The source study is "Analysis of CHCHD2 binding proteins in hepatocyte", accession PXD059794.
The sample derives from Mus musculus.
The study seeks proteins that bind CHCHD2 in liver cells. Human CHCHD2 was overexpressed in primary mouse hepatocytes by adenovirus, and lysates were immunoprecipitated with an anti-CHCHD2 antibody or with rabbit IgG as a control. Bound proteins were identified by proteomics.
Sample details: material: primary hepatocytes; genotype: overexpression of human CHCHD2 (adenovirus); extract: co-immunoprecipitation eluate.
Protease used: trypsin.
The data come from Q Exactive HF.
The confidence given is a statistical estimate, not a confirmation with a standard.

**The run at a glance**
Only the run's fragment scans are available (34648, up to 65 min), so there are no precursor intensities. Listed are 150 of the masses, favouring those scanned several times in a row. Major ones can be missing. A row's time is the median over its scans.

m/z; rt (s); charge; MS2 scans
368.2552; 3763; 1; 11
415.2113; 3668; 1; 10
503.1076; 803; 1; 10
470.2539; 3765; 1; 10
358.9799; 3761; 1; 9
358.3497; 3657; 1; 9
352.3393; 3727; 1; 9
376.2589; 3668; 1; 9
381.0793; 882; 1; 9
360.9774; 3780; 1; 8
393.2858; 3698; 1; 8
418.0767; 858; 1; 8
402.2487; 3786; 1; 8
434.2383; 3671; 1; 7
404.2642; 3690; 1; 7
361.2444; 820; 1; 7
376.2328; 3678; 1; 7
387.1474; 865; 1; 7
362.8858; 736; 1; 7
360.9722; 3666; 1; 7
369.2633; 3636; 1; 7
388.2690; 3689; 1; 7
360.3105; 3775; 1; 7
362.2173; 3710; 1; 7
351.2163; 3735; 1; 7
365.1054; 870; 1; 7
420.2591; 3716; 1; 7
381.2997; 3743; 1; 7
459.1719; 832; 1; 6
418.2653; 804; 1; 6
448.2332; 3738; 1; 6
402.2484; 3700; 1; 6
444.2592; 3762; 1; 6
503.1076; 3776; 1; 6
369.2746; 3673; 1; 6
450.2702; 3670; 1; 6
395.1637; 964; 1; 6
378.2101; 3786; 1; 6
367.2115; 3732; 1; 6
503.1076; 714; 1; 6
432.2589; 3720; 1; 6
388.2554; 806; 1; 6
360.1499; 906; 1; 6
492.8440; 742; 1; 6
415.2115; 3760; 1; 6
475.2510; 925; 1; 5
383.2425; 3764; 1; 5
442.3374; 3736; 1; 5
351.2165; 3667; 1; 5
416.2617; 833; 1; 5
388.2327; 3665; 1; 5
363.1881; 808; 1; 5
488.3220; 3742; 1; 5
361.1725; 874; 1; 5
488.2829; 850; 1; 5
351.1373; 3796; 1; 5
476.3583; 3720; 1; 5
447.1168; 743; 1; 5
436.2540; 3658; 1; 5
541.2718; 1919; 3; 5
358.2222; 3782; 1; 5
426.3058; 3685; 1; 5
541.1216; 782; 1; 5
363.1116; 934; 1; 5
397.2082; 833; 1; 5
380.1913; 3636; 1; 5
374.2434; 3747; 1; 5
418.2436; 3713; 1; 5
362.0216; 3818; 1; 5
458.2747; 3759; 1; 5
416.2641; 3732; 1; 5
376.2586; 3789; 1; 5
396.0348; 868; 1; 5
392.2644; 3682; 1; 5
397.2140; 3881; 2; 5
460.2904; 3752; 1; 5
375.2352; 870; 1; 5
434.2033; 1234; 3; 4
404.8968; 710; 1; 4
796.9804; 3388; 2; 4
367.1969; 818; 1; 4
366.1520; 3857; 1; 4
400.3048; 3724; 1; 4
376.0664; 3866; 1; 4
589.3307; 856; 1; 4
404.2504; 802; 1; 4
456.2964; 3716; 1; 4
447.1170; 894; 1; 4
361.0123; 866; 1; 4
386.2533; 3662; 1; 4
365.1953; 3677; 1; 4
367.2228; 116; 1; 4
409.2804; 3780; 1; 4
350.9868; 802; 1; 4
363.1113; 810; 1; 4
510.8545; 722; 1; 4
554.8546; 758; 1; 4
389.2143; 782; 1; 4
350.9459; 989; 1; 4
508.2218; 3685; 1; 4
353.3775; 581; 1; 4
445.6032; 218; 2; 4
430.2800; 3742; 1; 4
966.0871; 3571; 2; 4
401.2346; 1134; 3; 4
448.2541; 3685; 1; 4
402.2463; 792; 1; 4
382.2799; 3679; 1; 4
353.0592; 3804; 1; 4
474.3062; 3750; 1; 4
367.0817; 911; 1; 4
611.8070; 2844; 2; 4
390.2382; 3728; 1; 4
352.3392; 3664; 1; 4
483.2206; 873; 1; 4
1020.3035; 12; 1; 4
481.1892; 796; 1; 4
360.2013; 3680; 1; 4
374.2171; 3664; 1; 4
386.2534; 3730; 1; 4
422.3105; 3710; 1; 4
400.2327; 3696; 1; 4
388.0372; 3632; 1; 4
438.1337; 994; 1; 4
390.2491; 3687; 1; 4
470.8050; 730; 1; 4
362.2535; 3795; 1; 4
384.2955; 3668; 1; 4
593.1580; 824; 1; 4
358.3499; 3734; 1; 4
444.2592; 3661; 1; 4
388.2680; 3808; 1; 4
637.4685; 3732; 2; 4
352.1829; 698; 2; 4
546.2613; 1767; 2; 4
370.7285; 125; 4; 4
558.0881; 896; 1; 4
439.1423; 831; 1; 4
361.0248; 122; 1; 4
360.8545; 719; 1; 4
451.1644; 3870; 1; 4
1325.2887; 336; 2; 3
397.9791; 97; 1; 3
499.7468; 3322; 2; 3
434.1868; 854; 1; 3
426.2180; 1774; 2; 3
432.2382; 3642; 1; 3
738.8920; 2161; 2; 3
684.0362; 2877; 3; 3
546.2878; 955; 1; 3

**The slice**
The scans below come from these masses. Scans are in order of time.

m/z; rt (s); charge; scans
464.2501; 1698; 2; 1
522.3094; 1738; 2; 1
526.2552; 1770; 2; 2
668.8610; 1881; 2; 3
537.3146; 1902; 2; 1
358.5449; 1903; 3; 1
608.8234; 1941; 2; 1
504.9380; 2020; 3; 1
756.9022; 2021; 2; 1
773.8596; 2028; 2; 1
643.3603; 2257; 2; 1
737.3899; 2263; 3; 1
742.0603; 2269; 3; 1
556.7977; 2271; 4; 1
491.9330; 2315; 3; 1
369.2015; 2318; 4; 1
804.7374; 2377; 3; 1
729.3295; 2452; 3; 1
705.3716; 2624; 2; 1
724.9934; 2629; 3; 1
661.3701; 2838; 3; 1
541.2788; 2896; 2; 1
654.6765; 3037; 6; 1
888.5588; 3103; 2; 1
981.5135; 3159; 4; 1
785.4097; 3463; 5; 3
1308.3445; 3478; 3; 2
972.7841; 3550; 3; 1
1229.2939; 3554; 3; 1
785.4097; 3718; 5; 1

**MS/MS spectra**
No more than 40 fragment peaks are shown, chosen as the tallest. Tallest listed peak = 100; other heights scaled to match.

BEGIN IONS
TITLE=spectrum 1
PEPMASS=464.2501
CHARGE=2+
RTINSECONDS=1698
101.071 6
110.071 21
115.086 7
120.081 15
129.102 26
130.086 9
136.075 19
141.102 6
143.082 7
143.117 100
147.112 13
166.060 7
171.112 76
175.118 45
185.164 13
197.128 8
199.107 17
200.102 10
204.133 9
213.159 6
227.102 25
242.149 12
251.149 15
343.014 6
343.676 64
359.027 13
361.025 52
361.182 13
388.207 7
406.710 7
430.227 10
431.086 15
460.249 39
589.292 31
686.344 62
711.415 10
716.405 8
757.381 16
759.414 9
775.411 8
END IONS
Annotated peaks: y1 (175.12), y3 (361.18), y4 (460.25), y5 (589.29), y6 (686.34), y6²⁺ (343.68), y7 (757.38), b2 (171.11), b3 (242.15), a2 (143.12), internal PE-CO (199.11), internal PE (227.10)
Top candidate: GLAPEVADR - 0.99

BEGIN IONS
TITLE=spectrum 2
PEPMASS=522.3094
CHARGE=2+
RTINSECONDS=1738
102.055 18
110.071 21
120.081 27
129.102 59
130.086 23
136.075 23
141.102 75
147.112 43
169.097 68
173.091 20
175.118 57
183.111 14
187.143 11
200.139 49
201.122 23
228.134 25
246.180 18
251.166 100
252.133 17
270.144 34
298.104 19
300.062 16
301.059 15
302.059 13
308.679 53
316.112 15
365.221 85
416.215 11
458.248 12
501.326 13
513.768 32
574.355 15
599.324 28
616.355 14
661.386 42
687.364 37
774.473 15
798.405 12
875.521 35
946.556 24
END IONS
Annotated peaks: nothing assigned
Top candidate: unidentified

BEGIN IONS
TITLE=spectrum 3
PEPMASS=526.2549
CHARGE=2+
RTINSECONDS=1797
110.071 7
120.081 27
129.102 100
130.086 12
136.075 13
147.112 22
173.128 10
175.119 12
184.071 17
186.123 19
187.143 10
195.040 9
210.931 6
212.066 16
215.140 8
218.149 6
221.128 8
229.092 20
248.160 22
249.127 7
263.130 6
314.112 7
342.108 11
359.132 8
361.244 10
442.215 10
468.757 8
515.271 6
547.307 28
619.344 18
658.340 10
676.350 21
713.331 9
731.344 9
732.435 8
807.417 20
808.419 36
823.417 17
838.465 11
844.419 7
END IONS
Annotated peaks: y1 (147.11), y2 (248.16), y3 (361.24), y5 (547.31), y6 (676.35), y7 (823.42), b2 (229.09), y1-H2O (129.10), y1-NH3 (130.09), y6-H2O (658.34), b2-NH3 (212.07), b3-NH3 (359.13), F immonium (120.08)
Top candidate: NNFEGEITK - 0.99
Looks chimeric with: RGNNTTSLLSQSVAK, charge 3, m/z 525.95; its peaks: y2 (218.15), b4 (442.22), y6 (619.34), b7 (731.34), b8 (844.42)

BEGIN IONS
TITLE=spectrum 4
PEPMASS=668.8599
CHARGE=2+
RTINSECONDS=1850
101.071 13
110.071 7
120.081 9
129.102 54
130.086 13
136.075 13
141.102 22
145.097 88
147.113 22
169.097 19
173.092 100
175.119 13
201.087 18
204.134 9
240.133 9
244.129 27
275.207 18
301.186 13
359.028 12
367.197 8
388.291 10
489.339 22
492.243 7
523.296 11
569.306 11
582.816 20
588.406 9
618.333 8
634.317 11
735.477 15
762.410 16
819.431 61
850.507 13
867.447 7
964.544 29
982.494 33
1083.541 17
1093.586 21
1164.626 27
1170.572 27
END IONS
Annotated peaks: y1 (147.11), y2 (275.21), y3 (388.29), y4 (489.34), y5 (588.41), y6 (735.48), y7 (850.51), y8 (964.54), y9 (1093.59), y10 (1164.63), y10²⁺ (582.82), y11²⁺ (618.33), b2 (173.09), b3 (244.13), y1-H2O (129.10), y1-NH3 (130.09), a2 (145.10), internal AE (201.09), F immonium (120.08)
Top candidate: TAAENDFVTLKK - 0.99
Looks chimeric with: APSTYGGGLSVSSR, charge 2, m/z 669.84; its peaks: b2 (169.10), y1 (175.12), y8 (762.41), y9 (819.43), y10 (982.49), y11 (1083.54), y12 (1170.57)

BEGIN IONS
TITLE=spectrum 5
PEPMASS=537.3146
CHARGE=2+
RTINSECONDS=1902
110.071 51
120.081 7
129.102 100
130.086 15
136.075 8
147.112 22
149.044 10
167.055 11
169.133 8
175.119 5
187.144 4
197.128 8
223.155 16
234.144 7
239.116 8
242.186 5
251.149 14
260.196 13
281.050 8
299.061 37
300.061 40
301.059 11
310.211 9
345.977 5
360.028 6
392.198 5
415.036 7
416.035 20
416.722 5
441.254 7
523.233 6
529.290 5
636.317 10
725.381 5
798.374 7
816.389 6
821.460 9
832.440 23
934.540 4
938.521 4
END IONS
Annotated peaks: y1 (147.11), y3 (392.20), y4 (523.23), y5 (636.32), y7 (832.44), y7²⁺ (416.72), b2 (242.19), y1-H2O (129.10), y1-NH3 (130.09)
Top candidate: IKPVLMMNK - 0.99

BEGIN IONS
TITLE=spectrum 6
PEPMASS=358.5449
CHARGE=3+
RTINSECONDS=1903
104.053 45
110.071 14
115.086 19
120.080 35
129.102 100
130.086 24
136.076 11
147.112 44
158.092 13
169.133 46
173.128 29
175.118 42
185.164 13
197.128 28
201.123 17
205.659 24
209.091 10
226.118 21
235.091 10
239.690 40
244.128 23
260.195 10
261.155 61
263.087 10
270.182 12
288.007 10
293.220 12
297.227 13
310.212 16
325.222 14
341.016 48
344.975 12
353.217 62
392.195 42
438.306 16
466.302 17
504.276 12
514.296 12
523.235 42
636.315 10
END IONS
Same neutral mass as scan 5, in a different charge state and at about the same time. The peaks in common include that scan's y1, y3, y4 and y5.
Annotated peaks: y1 (147.11), y2 (261.16), y3 (392.20), y4 (523.24), y5 (636.32), b4 (438.31), y1-H2O (129.10), y1-NH3 (130.09), y2-NH3 (244.13), internal PVL (310.21), internal KPV (325.22), M immonium (104.05)
Top candidate: IKPVLMMNK - 0.99

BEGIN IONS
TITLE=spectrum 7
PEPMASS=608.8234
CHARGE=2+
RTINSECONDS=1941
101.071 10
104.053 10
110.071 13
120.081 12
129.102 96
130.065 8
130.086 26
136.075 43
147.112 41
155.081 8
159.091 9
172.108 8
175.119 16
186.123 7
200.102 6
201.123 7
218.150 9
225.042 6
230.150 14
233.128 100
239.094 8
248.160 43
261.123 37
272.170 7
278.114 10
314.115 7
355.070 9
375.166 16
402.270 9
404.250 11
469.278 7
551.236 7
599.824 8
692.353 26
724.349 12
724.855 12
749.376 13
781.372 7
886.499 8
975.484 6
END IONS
Annotated peaks: y1 (147.11), y2 (218.15), y4 (402.27), y9 (886.50), b2 (200.10), y1-H2O (129.10), y1-NH3 (130.09), y2-NH3 (201.12), b3-NH3 (314.12), a1 (101.07), a2 (172.11), M immonium (104.05)
Top candidate: QAMGEQAVALAK - 0.90

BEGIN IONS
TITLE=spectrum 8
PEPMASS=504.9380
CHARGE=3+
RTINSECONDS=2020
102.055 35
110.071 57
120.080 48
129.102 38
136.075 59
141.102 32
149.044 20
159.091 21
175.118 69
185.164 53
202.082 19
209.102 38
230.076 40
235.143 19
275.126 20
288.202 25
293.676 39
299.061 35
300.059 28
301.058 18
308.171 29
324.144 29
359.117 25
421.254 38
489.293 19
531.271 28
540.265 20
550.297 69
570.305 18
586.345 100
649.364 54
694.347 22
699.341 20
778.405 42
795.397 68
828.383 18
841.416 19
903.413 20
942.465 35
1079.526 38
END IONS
Annotated peaks: y1 (175.12), y3 (489.29), y4 (586.35), y4²⁺ (293.68), b2 (209.10), b3 (308.17), b5 (570.31), b6 (699.34), b7 (828.38), E immonium (102.06), H immonium (110.07), Y immonium (136.08), W immonium (159.09)
Top candidate: AHVYVEEVPWKR - 0.99
Looks chimeric with: NDEVEFVR, charge 2, m/z 504.24; its peaks: b2 (230.08), b3 (359.12), y3 (421.25), y4 (550.30), y5 (649.36), y6 (778.41)

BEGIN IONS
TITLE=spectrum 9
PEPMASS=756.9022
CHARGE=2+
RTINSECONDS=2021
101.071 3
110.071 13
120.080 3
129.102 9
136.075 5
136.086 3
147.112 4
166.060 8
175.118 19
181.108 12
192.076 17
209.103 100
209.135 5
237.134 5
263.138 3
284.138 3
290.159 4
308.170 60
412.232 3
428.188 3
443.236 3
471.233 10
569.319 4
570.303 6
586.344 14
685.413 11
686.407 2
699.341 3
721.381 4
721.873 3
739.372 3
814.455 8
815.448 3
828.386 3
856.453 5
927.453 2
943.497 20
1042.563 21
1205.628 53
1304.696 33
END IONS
The same neutral mass as scan 8, at another charge and at about the same time. Recurring here: scan 8's b2, b3, b5, b6, b7, y1 and y4.
Annotated peaks: y1 (175.12), y4 (586.34), y5 (685.41), y6 (814.46), y7 (943.50), y8 (1042.56), y9 (1205.63), y10 (1304.70), y11²⁺ (721.38), b2 (209.10), b3 (308.17), b4 (471.23), b5 (570.30), b6 (699.34), b7 (828.39), b8 (927.45), y4-NH3 (569.32), b3-H2O (290.16), a2 (181.11), a4 (443.24), internal HV (237.13), internal VY (263.14), internal PW (284.14), internal PWK (412.23), H immonium (110.07), Y immonium (136.08)
Top candidate: AHVYVEEVPWKR - 0.99

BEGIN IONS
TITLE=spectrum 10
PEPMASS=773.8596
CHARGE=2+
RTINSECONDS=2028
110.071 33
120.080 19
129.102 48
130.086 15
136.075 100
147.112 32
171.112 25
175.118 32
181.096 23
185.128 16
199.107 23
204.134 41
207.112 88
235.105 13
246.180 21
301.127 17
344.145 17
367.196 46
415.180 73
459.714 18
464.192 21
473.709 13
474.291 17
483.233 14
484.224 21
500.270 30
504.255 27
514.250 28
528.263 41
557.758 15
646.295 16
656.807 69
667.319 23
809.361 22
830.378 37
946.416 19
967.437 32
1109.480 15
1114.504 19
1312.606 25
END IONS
Annotated peaks: y1 (147.11), y2 (204.13), y3 (367.20), y4 (504.26), y5 (667.32), y6 (830.38), y7 (967.44), y7²⁺ (484.22), y8 (1114.50), y8²⁺ (557.76), y10 (1312.61), y10²⁺ (656.81), b2 (235.11), y1-H2O (129.10), y1-NH3 (130.09), a2 (207.11), internal PT-CO (171.11), internal PT-H2O (181.10), internal PT (199.11), internal HY (301.13), internal HYY (464.19), internal PTFH (483.23), internal PTFHY (646.30), internal PTFHYY (809.36), H immonium (110.07), F immonium (120.08), Y immonium (136.08)
Top candidate: AYPTFHYYHYGK - 0.99

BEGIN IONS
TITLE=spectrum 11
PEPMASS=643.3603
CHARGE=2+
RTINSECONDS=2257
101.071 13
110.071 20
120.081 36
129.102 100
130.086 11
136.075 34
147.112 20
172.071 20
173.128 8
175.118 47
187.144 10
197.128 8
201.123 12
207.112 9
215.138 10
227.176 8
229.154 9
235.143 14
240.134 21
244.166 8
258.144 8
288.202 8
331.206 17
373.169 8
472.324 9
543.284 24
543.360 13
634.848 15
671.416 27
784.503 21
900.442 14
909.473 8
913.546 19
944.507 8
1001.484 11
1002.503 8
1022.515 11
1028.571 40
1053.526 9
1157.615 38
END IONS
Annotated peaks: y1 (175.12), y2 (288.20), y4 (472.32), y5 (543.36), y6 (671.42), y7 (784.50), y8 (913.55), y9 (1028.57), y10 (1157.62), b2 (258.14), b3 (373.17), b2-H2O (240.13), p-NH3²⁺ (634.85), Q immonium (101.07)
Top candidate: KEDELQAALLR - 0.99

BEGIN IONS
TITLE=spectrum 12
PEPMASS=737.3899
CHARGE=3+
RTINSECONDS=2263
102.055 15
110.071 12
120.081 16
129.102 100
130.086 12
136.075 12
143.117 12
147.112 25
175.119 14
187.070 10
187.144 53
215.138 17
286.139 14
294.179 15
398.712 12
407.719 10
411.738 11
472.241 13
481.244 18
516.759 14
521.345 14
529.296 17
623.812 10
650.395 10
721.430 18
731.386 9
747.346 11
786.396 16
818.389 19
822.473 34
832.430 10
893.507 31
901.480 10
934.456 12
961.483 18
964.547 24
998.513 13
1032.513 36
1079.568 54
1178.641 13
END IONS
Annotated peaks: y1 (147.11), y2 (294.18), y4 (521.35), y5 (650.40), y6 (721.43), y7 (822.47), y7²⁺ (411.74), y8 (893.51), y9 (964.55), y10 (1079.57), y11 (1178.64), y18²⁺ (934.46), y19²⁺ (998.51), b2 (215.14), b5 (529.30), b7 (731.39), b8 (832.43), b9 (961.48), b9²⁺ (481.24), b10 (1032.51), b10²⁺ (516.76), b12²⁺ (623.81), y1-H2O (129.10), y1-NH3 (130.09), b8-H2O²⁺ (407.72), b9-H2O²⁺ (472.24), a2 (187.14), internal GE (187.07), internal AVD (286.14), E immonium (102.06), F immonium (120.08)
Top candidate: TLKGETTTEAVDAATAEKVFK - 0.99

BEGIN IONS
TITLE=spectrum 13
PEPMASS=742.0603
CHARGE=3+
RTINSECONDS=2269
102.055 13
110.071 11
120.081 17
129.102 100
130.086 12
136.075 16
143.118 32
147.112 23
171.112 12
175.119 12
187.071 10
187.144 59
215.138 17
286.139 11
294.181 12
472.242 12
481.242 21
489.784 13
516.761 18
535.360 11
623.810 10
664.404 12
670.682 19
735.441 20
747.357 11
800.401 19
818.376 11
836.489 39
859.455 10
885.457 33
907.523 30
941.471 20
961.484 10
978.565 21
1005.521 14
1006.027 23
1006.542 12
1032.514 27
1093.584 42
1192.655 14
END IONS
Relative to scan 12, this peptide measures about 14.01 Da heavier. Shared peaks include scan 12's b2, b9, b9²⁺, b10, b10²⁺, b12²⁺, y1 and y2. Moved by the same mass: that scan's y4 to 535.36, y5 to 664.40, y6 to 735.44, y7 to 836.49, y8 to 907.52.
Annotated peaks: y1 (147.11), y2 (294.18), y4 (535.36), y5 (664.40), y6 (735.44), y7 (836.49), y8 (907.52), y9 (978.57), y9²⁺ (489.78), y10 (1093.58), y11 (1192.66), y18²⁺ (941.47), y19²⁺ (1005.52), y19³⁺ (670.68), b2 (215.14), b9 (961.48), b9²⁺ (481.24), b10 (1032.51), b10²⁺ (516.76), b12²⁺ (623.81), y1-H2O (129.10), y1-NH3 (130.09), b9-H2O²⁺ (472.24), a2 (187.14), internal AV-CO (143.12), internal AV (171.11), internal GE (187.07), internal AVD (286.14), E immonium (102.06), F immonium (120.08), y19²⁺ iso1 (1006.03)
Top candidate: TLKGETTTEAVDAATAEK(me)VFK - 0.85

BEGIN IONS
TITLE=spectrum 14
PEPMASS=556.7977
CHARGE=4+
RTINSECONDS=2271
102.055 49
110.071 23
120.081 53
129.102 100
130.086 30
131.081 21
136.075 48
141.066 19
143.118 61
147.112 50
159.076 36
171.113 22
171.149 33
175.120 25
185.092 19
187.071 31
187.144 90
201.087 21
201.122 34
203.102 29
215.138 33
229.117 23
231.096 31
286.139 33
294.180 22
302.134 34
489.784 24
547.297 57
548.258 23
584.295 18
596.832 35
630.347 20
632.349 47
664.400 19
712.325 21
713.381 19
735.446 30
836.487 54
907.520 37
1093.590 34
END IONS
Annotated peaks: y1 (147.11), y2 (294.18), y5 (664.40), y6 (735.45), y7 (836.49), y8 (907.52), y9²⁺ (489.78), y10 (1093.59), y10²⁺ (547.30), y11²⁺ (596.83), y12²⁺ (632.35), b2 (215.14), b6 (630.35), y1-H2O (129.10), y1-NH3 (130.09), b7-H2O (713.38), a2 (187.14), internal AV-CO (143.12), internal GE-CO (159.08), internal AV (171.11), internal TT-H2O (185.09), internal GE (187.07), internal EA (201.09), internal TT (203.10), internal ET (231.10), internal AVD (286.14), internal TEA (302.13), E immonium (102.06), F immonium (120.08)
Top candidate: TLKGETTTEAVDAATAEK(me)VFK - 0.45; alternatively TLKGETTTEAVDAATAE(me)KVFK - 0.45
Positional isomers that this scan does not fully resolve.

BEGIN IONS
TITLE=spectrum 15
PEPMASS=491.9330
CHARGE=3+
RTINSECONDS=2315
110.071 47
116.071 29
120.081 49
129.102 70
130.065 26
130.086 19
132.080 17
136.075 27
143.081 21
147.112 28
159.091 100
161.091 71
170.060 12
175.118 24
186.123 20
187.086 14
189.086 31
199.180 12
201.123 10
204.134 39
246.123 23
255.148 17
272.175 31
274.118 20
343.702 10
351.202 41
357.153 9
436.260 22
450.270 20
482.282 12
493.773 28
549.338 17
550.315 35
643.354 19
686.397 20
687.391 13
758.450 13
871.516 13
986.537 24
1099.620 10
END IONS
Annotated peaks: y1 (147.11), y2 (204.13), y3 (351.20), y4 (450.27), y5 (549.34), y6 (686.40), y6²⁺ (343.70), y8 (871.52), y8²⁺ (436.26), y9 (986.54), y9²⁺ (493.77), y10 (1099.62), y10²⁺ (550.32), y11²⁺ (643.35), b2 (189.09), y1-H2O (129.10), y1-NH3 (130.09), y2-H2O (186.12), b3-H2O (357.15), a2 (161.09), internal SW-CO (246.12), internal SW (274.12), H immonium (110.07), F immonium (120.08), W immonium (159.09)
Top candidate: TSWLDGKHVVFGK - 0.99

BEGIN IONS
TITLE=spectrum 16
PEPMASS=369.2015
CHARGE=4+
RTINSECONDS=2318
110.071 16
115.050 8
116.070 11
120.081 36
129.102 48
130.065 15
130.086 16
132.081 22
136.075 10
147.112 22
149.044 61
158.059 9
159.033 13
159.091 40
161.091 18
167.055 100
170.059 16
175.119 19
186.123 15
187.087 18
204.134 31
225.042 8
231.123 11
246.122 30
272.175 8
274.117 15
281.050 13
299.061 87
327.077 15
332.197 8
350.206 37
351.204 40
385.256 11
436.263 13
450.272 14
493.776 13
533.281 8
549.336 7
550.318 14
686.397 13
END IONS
The same neutral mass as scan 15, at another charge and at about the same time. Shared peaks include scan 15's y2, y3, y4, y5, y6, y8²⁺, y9²⁺ and y10²⁺.
Annotated peaks: y1 (147.11), y2 (204.13), y3 (351.20), y4 (450.27), y5 (549.34), y6 (686.40), y7³⁺ (272.18), y8²⁺ (436.26), y9²⁺ (493.78), y10²⁺ (550.32), y1-H2O (129.10), y1-NH3 (130.09), y2-H2O (186.12), a2 (161.09), H immonium (110.07), F immonium (120.08), W immonium (159.09)
Top candidate: TSWLDGKHVVFGK - 0.99

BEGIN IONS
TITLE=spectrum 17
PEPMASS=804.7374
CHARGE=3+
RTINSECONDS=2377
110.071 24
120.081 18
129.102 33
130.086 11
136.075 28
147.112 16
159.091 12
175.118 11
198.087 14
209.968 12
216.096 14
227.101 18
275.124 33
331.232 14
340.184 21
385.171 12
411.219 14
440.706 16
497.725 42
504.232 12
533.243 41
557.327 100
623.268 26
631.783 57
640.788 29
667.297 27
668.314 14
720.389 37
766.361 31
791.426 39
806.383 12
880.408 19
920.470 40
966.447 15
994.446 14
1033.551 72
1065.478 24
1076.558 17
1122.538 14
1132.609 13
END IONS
Annotated peaks: nothing assigned
Top candidate: unknown

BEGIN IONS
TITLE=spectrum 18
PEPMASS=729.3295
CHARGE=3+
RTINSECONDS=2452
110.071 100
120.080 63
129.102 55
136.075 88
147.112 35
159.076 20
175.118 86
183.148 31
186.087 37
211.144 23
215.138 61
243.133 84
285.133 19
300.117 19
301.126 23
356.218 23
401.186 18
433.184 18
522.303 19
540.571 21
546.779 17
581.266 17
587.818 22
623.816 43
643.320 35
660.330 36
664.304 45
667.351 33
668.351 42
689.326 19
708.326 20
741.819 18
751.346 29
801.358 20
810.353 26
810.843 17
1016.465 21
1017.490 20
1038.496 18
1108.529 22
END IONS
Annotated peaks: y1 (175.12), y4 (581.27), y6²⁺ (433.18), b2 (243.13), b3 (356.22), y5-CH4SO (664.30), y6-CH4SO (801.36), y6-CH4SO²⁺ (401.19), a2 (215.14), H immonium (110.07), F immonium (120.08), Y immonium (136.08)
Top candidate: IELFHYQDGAFHM(ox)QYDR - 0.90

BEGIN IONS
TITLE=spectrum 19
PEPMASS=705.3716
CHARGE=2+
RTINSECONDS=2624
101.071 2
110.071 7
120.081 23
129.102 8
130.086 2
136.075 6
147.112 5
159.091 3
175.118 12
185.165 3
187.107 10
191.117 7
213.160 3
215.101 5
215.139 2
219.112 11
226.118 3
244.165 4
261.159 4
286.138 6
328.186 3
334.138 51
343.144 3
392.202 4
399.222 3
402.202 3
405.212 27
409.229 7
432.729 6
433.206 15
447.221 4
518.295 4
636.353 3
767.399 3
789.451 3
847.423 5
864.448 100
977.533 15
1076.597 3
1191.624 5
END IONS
Annotated peaks: y1 (175.12), y3 (409.23), y5 (636.35), y6 (767.40), y7 (864.45), y7²⁺ (432.73), y8 (977.53), y9 (1076.60), y10 (1191.62), b2 (219.11), b3 (334.14), b4 (433.21), y3-NH3 (392.20), y7-NH3 (847.42), a2 (191.12), a4 (405.21), internal VI-CO (185.17), internal DV-CO (187.11), internal VI (213.16), internal DV (215.10), internal ADV (286.14), internal DVI (328.19), internal PMN (343.14), internal ADVI (399.22), H immonium (110.07), F immonium (120.08)
Top candidate: FADVIPMNLPHR - 0.99

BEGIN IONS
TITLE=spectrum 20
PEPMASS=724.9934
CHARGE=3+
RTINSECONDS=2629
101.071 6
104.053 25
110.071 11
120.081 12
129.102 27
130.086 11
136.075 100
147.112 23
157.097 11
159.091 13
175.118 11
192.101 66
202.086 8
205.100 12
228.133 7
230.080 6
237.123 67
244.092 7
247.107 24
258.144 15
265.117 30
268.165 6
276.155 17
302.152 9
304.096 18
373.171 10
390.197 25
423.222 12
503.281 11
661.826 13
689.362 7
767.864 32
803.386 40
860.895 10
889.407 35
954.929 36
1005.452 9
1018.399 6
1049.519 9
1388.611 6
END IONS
Annotated peaks: y1 (147.11), y2 (276.16), y3 (390.20), y4 (503.28), y5 (689.36), y10²⁺ (661.83), y12²⁺ (767.86), y13²⁺ (803.39), y14²⁺ (860.90), y15²⁺ (889.41), y16²⁺ (954.93), y17²⁺ (1005.45), b2 (265.12), y1-H2O (129.10), y1-NH3 (130.09), y2-H2O (258.14), y3-NH3 (373.17), b2-H2O (247.11), a2 (237.12), internal LN (228.13), internal NE (244.09), internal MGD (304.10), Q immonium (101.07), M immonium (104.05), F immonium (120.08), Y immonium (136.08), W immonium (159.09)
Top candidate: YTMGDAPDFDRSQWLNEK - 0.99

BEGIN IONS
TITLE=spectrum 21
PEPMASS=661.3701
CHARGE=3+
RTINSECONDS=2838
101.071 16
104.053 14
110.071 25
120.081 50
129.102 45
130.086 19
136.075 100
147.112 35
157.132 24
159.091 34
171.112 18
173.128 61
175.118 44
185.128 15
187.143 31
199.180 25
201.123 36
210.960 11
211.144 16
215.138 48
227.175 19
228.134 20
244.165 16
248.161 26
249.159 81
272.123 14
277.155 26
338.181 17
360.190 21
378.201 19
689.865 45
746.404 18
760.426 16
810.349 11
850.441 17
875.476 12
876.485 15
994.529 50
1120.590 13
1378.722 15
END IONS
Annotated peaks: y1 (147.11), y2 (248.16), y7 (760.43), y9 (994.53), y13 (1378.72), y13²⁺ (689.87), y14²⁺ (746.40), b2 (277.16), b3 (378.20), b8 (875.48), y1-H2O (129.10), y1-NH3 (130.09), b3-H2O (360.19), a2 (249.16), internal AV (171.11), internal SL-CO (173.13), internal IT-CO (187.14), internal LL-CO (199.18), internal SL (201.12), internal LP (211.14), internal IT (215.14), internal LL (227.18), internal VQ (228.13), internal PSS (272.12), Q immonium (101.07), H immonium (110.07), Y immonium (136.08)
Top candidate: YITLLPSSLPHAVVQDTK - 0.99

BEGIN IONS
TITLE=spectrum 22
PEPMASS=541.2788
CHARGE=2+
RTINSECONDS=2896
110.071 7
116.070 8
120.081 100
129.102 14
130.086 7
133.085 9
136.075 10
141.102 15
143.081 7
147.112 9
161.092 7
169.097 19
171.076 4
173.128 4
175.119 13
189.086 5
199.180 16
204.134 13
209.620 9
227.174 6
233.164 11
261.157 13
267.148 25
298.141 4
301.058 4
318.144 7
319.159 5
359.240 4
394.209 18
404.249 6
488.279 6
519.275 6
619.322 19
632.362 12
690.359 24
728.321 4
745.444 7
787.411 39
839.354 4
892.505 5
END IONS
Annotated peaks: y1 (175.12), y3 (359.24), y4 (488.28), y5 (619.32), y6 (690.36), y7 (787.41), y7²⁺ (394.21), a2 (267.15), internal PA-CO (141.10), internal PA (169.10), F immonium (120.08)
Top candidate: FFPAMEALR - 0.99
Looks chimeric with: STFLLDSLGK, charge 2, m/z 540.80; its peaks: y1 (147.11), b2 (189.09), y2 (204.13), y4 (404.25), y5 (519.28), y6 (632.36), y7 (745.44)

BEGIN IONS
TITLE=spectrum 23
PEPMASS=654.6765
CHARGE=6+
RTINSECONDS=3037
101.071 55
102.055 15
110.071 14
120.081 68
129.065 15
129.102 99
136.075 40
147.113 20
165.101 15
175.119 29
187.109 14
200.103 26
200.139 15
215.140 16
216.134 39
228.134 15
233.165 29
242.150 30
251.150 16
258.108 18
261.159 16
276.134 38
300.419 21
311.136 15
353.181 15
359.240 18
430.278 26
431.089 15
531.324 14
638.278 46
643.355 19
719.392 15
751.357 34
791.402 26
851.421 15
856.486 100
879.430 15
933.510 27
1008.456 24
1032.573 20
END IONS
Annotated peaks: nothing assigned
Top candidate: unassigned

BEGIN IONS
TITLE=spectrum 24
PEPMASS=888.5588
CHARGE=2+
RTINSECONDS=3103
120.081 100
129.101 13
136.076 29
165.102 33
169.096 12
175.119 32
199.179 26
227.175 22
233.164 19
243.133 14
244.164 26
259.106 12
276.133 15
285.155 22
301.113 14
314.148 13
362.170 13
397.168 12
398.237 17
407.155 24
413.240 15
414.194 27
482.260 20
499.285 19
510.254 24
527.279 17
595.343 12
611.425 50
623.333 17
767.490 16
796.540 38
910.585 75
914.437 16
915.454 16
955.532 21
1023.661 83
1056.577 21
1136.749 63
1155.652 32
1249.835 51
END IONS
Annotated peaks: y1 (175.12), y5 (611.43), y7 (796.54), y8 (910.59), y9 (1023.66), y10 (1136.75), y11 (1249.84), y14²⁺ (767.49), b2 (243.13), b4 (414.19), b5 (527.28), b4-NH3 (397.17), b5-NH3 (510.25), b6-NH3 (623.33), a5 (499.29), internal LL-CO (199.18), internal LL (227.18), internal NGL (285.16), internal ENG (301.11), internal NGLL (398.24)
Top candidate: IENGLLLLNGKPLLIR - 0.99

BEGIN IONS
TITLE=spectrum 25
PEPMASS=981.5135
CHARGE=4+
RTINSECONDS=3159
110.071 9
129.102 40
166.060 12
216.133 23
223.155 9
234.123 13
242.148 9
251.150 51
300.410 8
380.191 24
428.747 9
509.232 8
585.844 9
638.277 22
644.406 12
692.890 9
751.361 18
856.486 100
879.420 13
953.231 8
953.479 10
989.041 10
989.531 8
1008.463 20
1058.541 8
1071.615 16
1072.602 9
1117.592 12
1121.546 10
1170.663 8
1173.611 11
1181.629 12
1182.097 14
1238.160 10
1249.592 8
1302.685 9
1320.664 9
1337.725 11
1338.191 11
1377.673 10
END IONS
Annotated peaks: nothing assigned
Top candidate: unassigned

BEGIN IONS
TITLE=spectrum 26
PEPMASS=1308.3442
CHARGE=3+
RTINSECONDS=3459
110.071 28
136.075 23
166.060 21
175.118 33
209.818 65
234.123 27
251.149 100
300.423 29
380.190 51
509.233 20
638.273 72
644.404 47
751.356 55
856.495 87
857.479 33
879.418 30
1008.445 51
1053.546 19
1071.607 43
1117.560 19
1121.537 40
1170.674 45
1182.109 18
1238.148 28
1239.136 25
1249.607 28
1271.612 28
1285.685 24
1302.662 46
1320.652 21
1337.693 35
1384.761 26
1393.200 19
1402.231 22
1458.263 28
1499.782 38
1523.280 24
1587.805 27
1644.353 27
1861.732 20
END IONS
Annotated peaks: nothing assigned
Top candidate: no confident match

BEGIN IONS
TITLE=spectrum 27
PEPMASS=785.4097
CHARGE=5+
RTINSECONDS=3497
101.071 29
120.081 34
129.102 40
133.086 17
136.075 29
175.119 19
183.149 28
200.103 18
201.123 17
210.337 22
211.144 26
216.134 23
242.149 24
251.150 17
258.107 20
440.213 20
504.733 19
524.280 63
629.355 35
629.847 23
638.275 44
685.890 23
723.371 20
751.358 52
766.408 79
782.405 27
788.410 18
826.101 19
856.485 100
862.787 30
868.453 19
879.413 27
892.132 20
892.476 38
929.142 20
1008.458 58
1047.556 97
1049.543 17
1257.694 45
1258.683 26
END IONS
Annotated peaks: nothing assigned
Top candidate: not identified

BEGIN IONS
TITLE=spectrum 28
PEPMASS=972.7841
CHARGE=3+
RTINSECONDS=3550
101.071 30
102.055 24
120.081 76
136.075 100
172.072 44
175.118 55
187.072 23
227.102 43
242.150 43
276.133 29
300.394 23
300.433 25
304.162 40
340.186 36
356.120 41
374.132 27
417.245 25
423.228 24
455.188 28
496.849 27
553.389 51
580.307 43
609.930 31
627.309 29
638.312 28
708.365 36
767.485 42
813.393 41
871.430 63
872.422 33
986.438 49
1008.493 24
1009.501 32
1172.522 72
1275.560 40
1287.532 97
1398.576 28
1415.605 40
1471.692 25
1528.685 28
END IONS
Annotated peaks: y1 (175.12), y2 (304.16), y3 (417.25), y4 (580.31), y5 (708.37), y6 (871.43), y9 (1172.52), y10 (1287.53), y11 (1415.61), y12 (1528.69), b2 (227.10), b3 (340.19), b5 (627.31), b6 (813.39), b10 (1275.56), y11-NH3 (1398.58), b4-H2O (423.23), internal EG (187.07), internal LQ (242.15), internal YQY (455.19), Q immonium (101.07), E immonium (102.06), F immonium (120.08), Y immonium (136.08)
Top candidate: PEITWWFEGEILQDGEDYQYIER - 0.99

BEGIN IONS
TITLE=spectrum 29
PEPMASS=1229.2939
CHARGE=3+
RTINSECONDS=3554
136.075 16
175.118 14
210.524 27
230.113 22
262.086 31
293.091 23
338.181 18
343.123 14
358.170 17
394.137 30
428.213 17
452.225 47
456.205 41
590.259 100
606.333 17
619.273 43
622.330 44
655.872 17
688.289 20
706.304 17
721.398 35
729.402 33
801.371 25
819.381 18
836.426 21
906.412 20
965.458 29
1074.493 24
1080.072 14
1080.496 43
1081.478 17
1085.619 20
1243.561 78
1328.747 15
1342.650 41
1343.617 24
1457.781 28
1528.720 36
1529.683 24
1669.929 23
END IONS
Annotated peaks: y1 (175.12), y2 (338.18), y3 (452.23), y5 (622.33), y6 (721.40), y7 (836.43), y8 (965.46), y9 (1080.50), y10 (1243.56), y11 (1342.65), y12 (1528.72), b9 (1085.62), b12 (1328.75), b13 (1457.78), b13²⁺ (729.40), b15 (1669.93), b11-H2O²⁺ (606.33), b12-H2O²⁺ (655.87), internal TQ (230.11), internal TQQ (358.17), Y immonium (136.08)
Top candidate: ILLRPDTYIGSVELVTQQMWVYDEDVGINYR - 0.99

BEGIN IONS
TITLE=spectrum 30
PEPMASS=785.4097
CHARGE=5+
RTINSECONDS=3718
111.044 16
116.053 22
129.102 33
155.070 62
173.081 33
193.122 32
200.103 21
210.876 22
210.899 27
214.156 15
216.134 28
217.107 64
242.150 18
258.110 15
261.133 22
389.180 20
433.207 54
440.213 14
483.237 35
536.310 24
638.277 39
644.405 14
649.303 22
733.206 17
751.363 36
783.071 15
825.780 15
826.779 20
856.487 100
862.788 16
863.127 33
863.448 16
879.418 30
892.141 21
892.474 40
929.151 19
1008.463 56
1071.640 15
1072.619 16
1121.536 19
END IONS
Annotated peaks: nothing assigned
Top candidate: no reliable match

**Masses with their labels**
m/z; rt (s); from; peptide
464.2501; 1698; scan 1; GLAPEVADR
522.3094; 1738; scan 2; not assigned
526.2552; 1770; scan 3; NNFEGEITK
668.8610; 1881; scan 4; TAAENDFVTLKK
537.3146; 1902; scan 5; IKPVLMMNK
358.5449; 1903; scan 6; IKPVLMMNK
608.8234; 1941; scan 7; QAMGEQAVALAK
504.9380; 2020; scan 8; AHVYVEEVPWKR
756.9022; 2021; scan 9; AHVYVEEVPWKR
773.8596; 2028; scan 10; AYPTFHYYHYGK
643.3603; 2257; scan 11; KEDELQAALLR
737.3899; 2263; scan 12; TLKGETTTEAVDAATAEKVFK
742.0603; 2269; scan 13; TLKGETTTEAVDAATAEK(me)VFK
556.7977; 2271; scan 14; TLKGETTTEAVDAATAEK(me)VFK (site uncertain)
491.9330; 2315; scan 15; TSWLDGKHVVFGK
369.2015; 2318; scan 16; TSWLDGKHVVFGK
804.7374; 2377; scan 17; not assigned
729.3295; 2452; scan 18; IELFHYQDGAFHM(ox)QYDR
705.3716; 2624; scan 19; FADVIPMNLPHR
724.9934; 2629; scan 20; YTMGDAPDFDRSQWLNEK
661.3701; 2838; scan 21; YITLLPSSLPHAVVQDTK
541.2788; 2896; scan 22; FFPAMEALR
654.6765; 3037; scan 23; not assigned
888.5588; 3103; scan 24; IENGLLLLNGKPLLIR
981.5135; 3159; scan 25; not assigned
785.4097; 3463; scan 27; not assigned
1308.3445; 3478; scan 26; not assigned
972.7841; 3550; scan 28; PEITWWFEGEILQDGEDYQYIER
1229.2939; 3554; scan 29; ILLRPDTYIGSVELVTQQMWVYDEDVGINYR
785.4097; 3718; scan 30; not assigned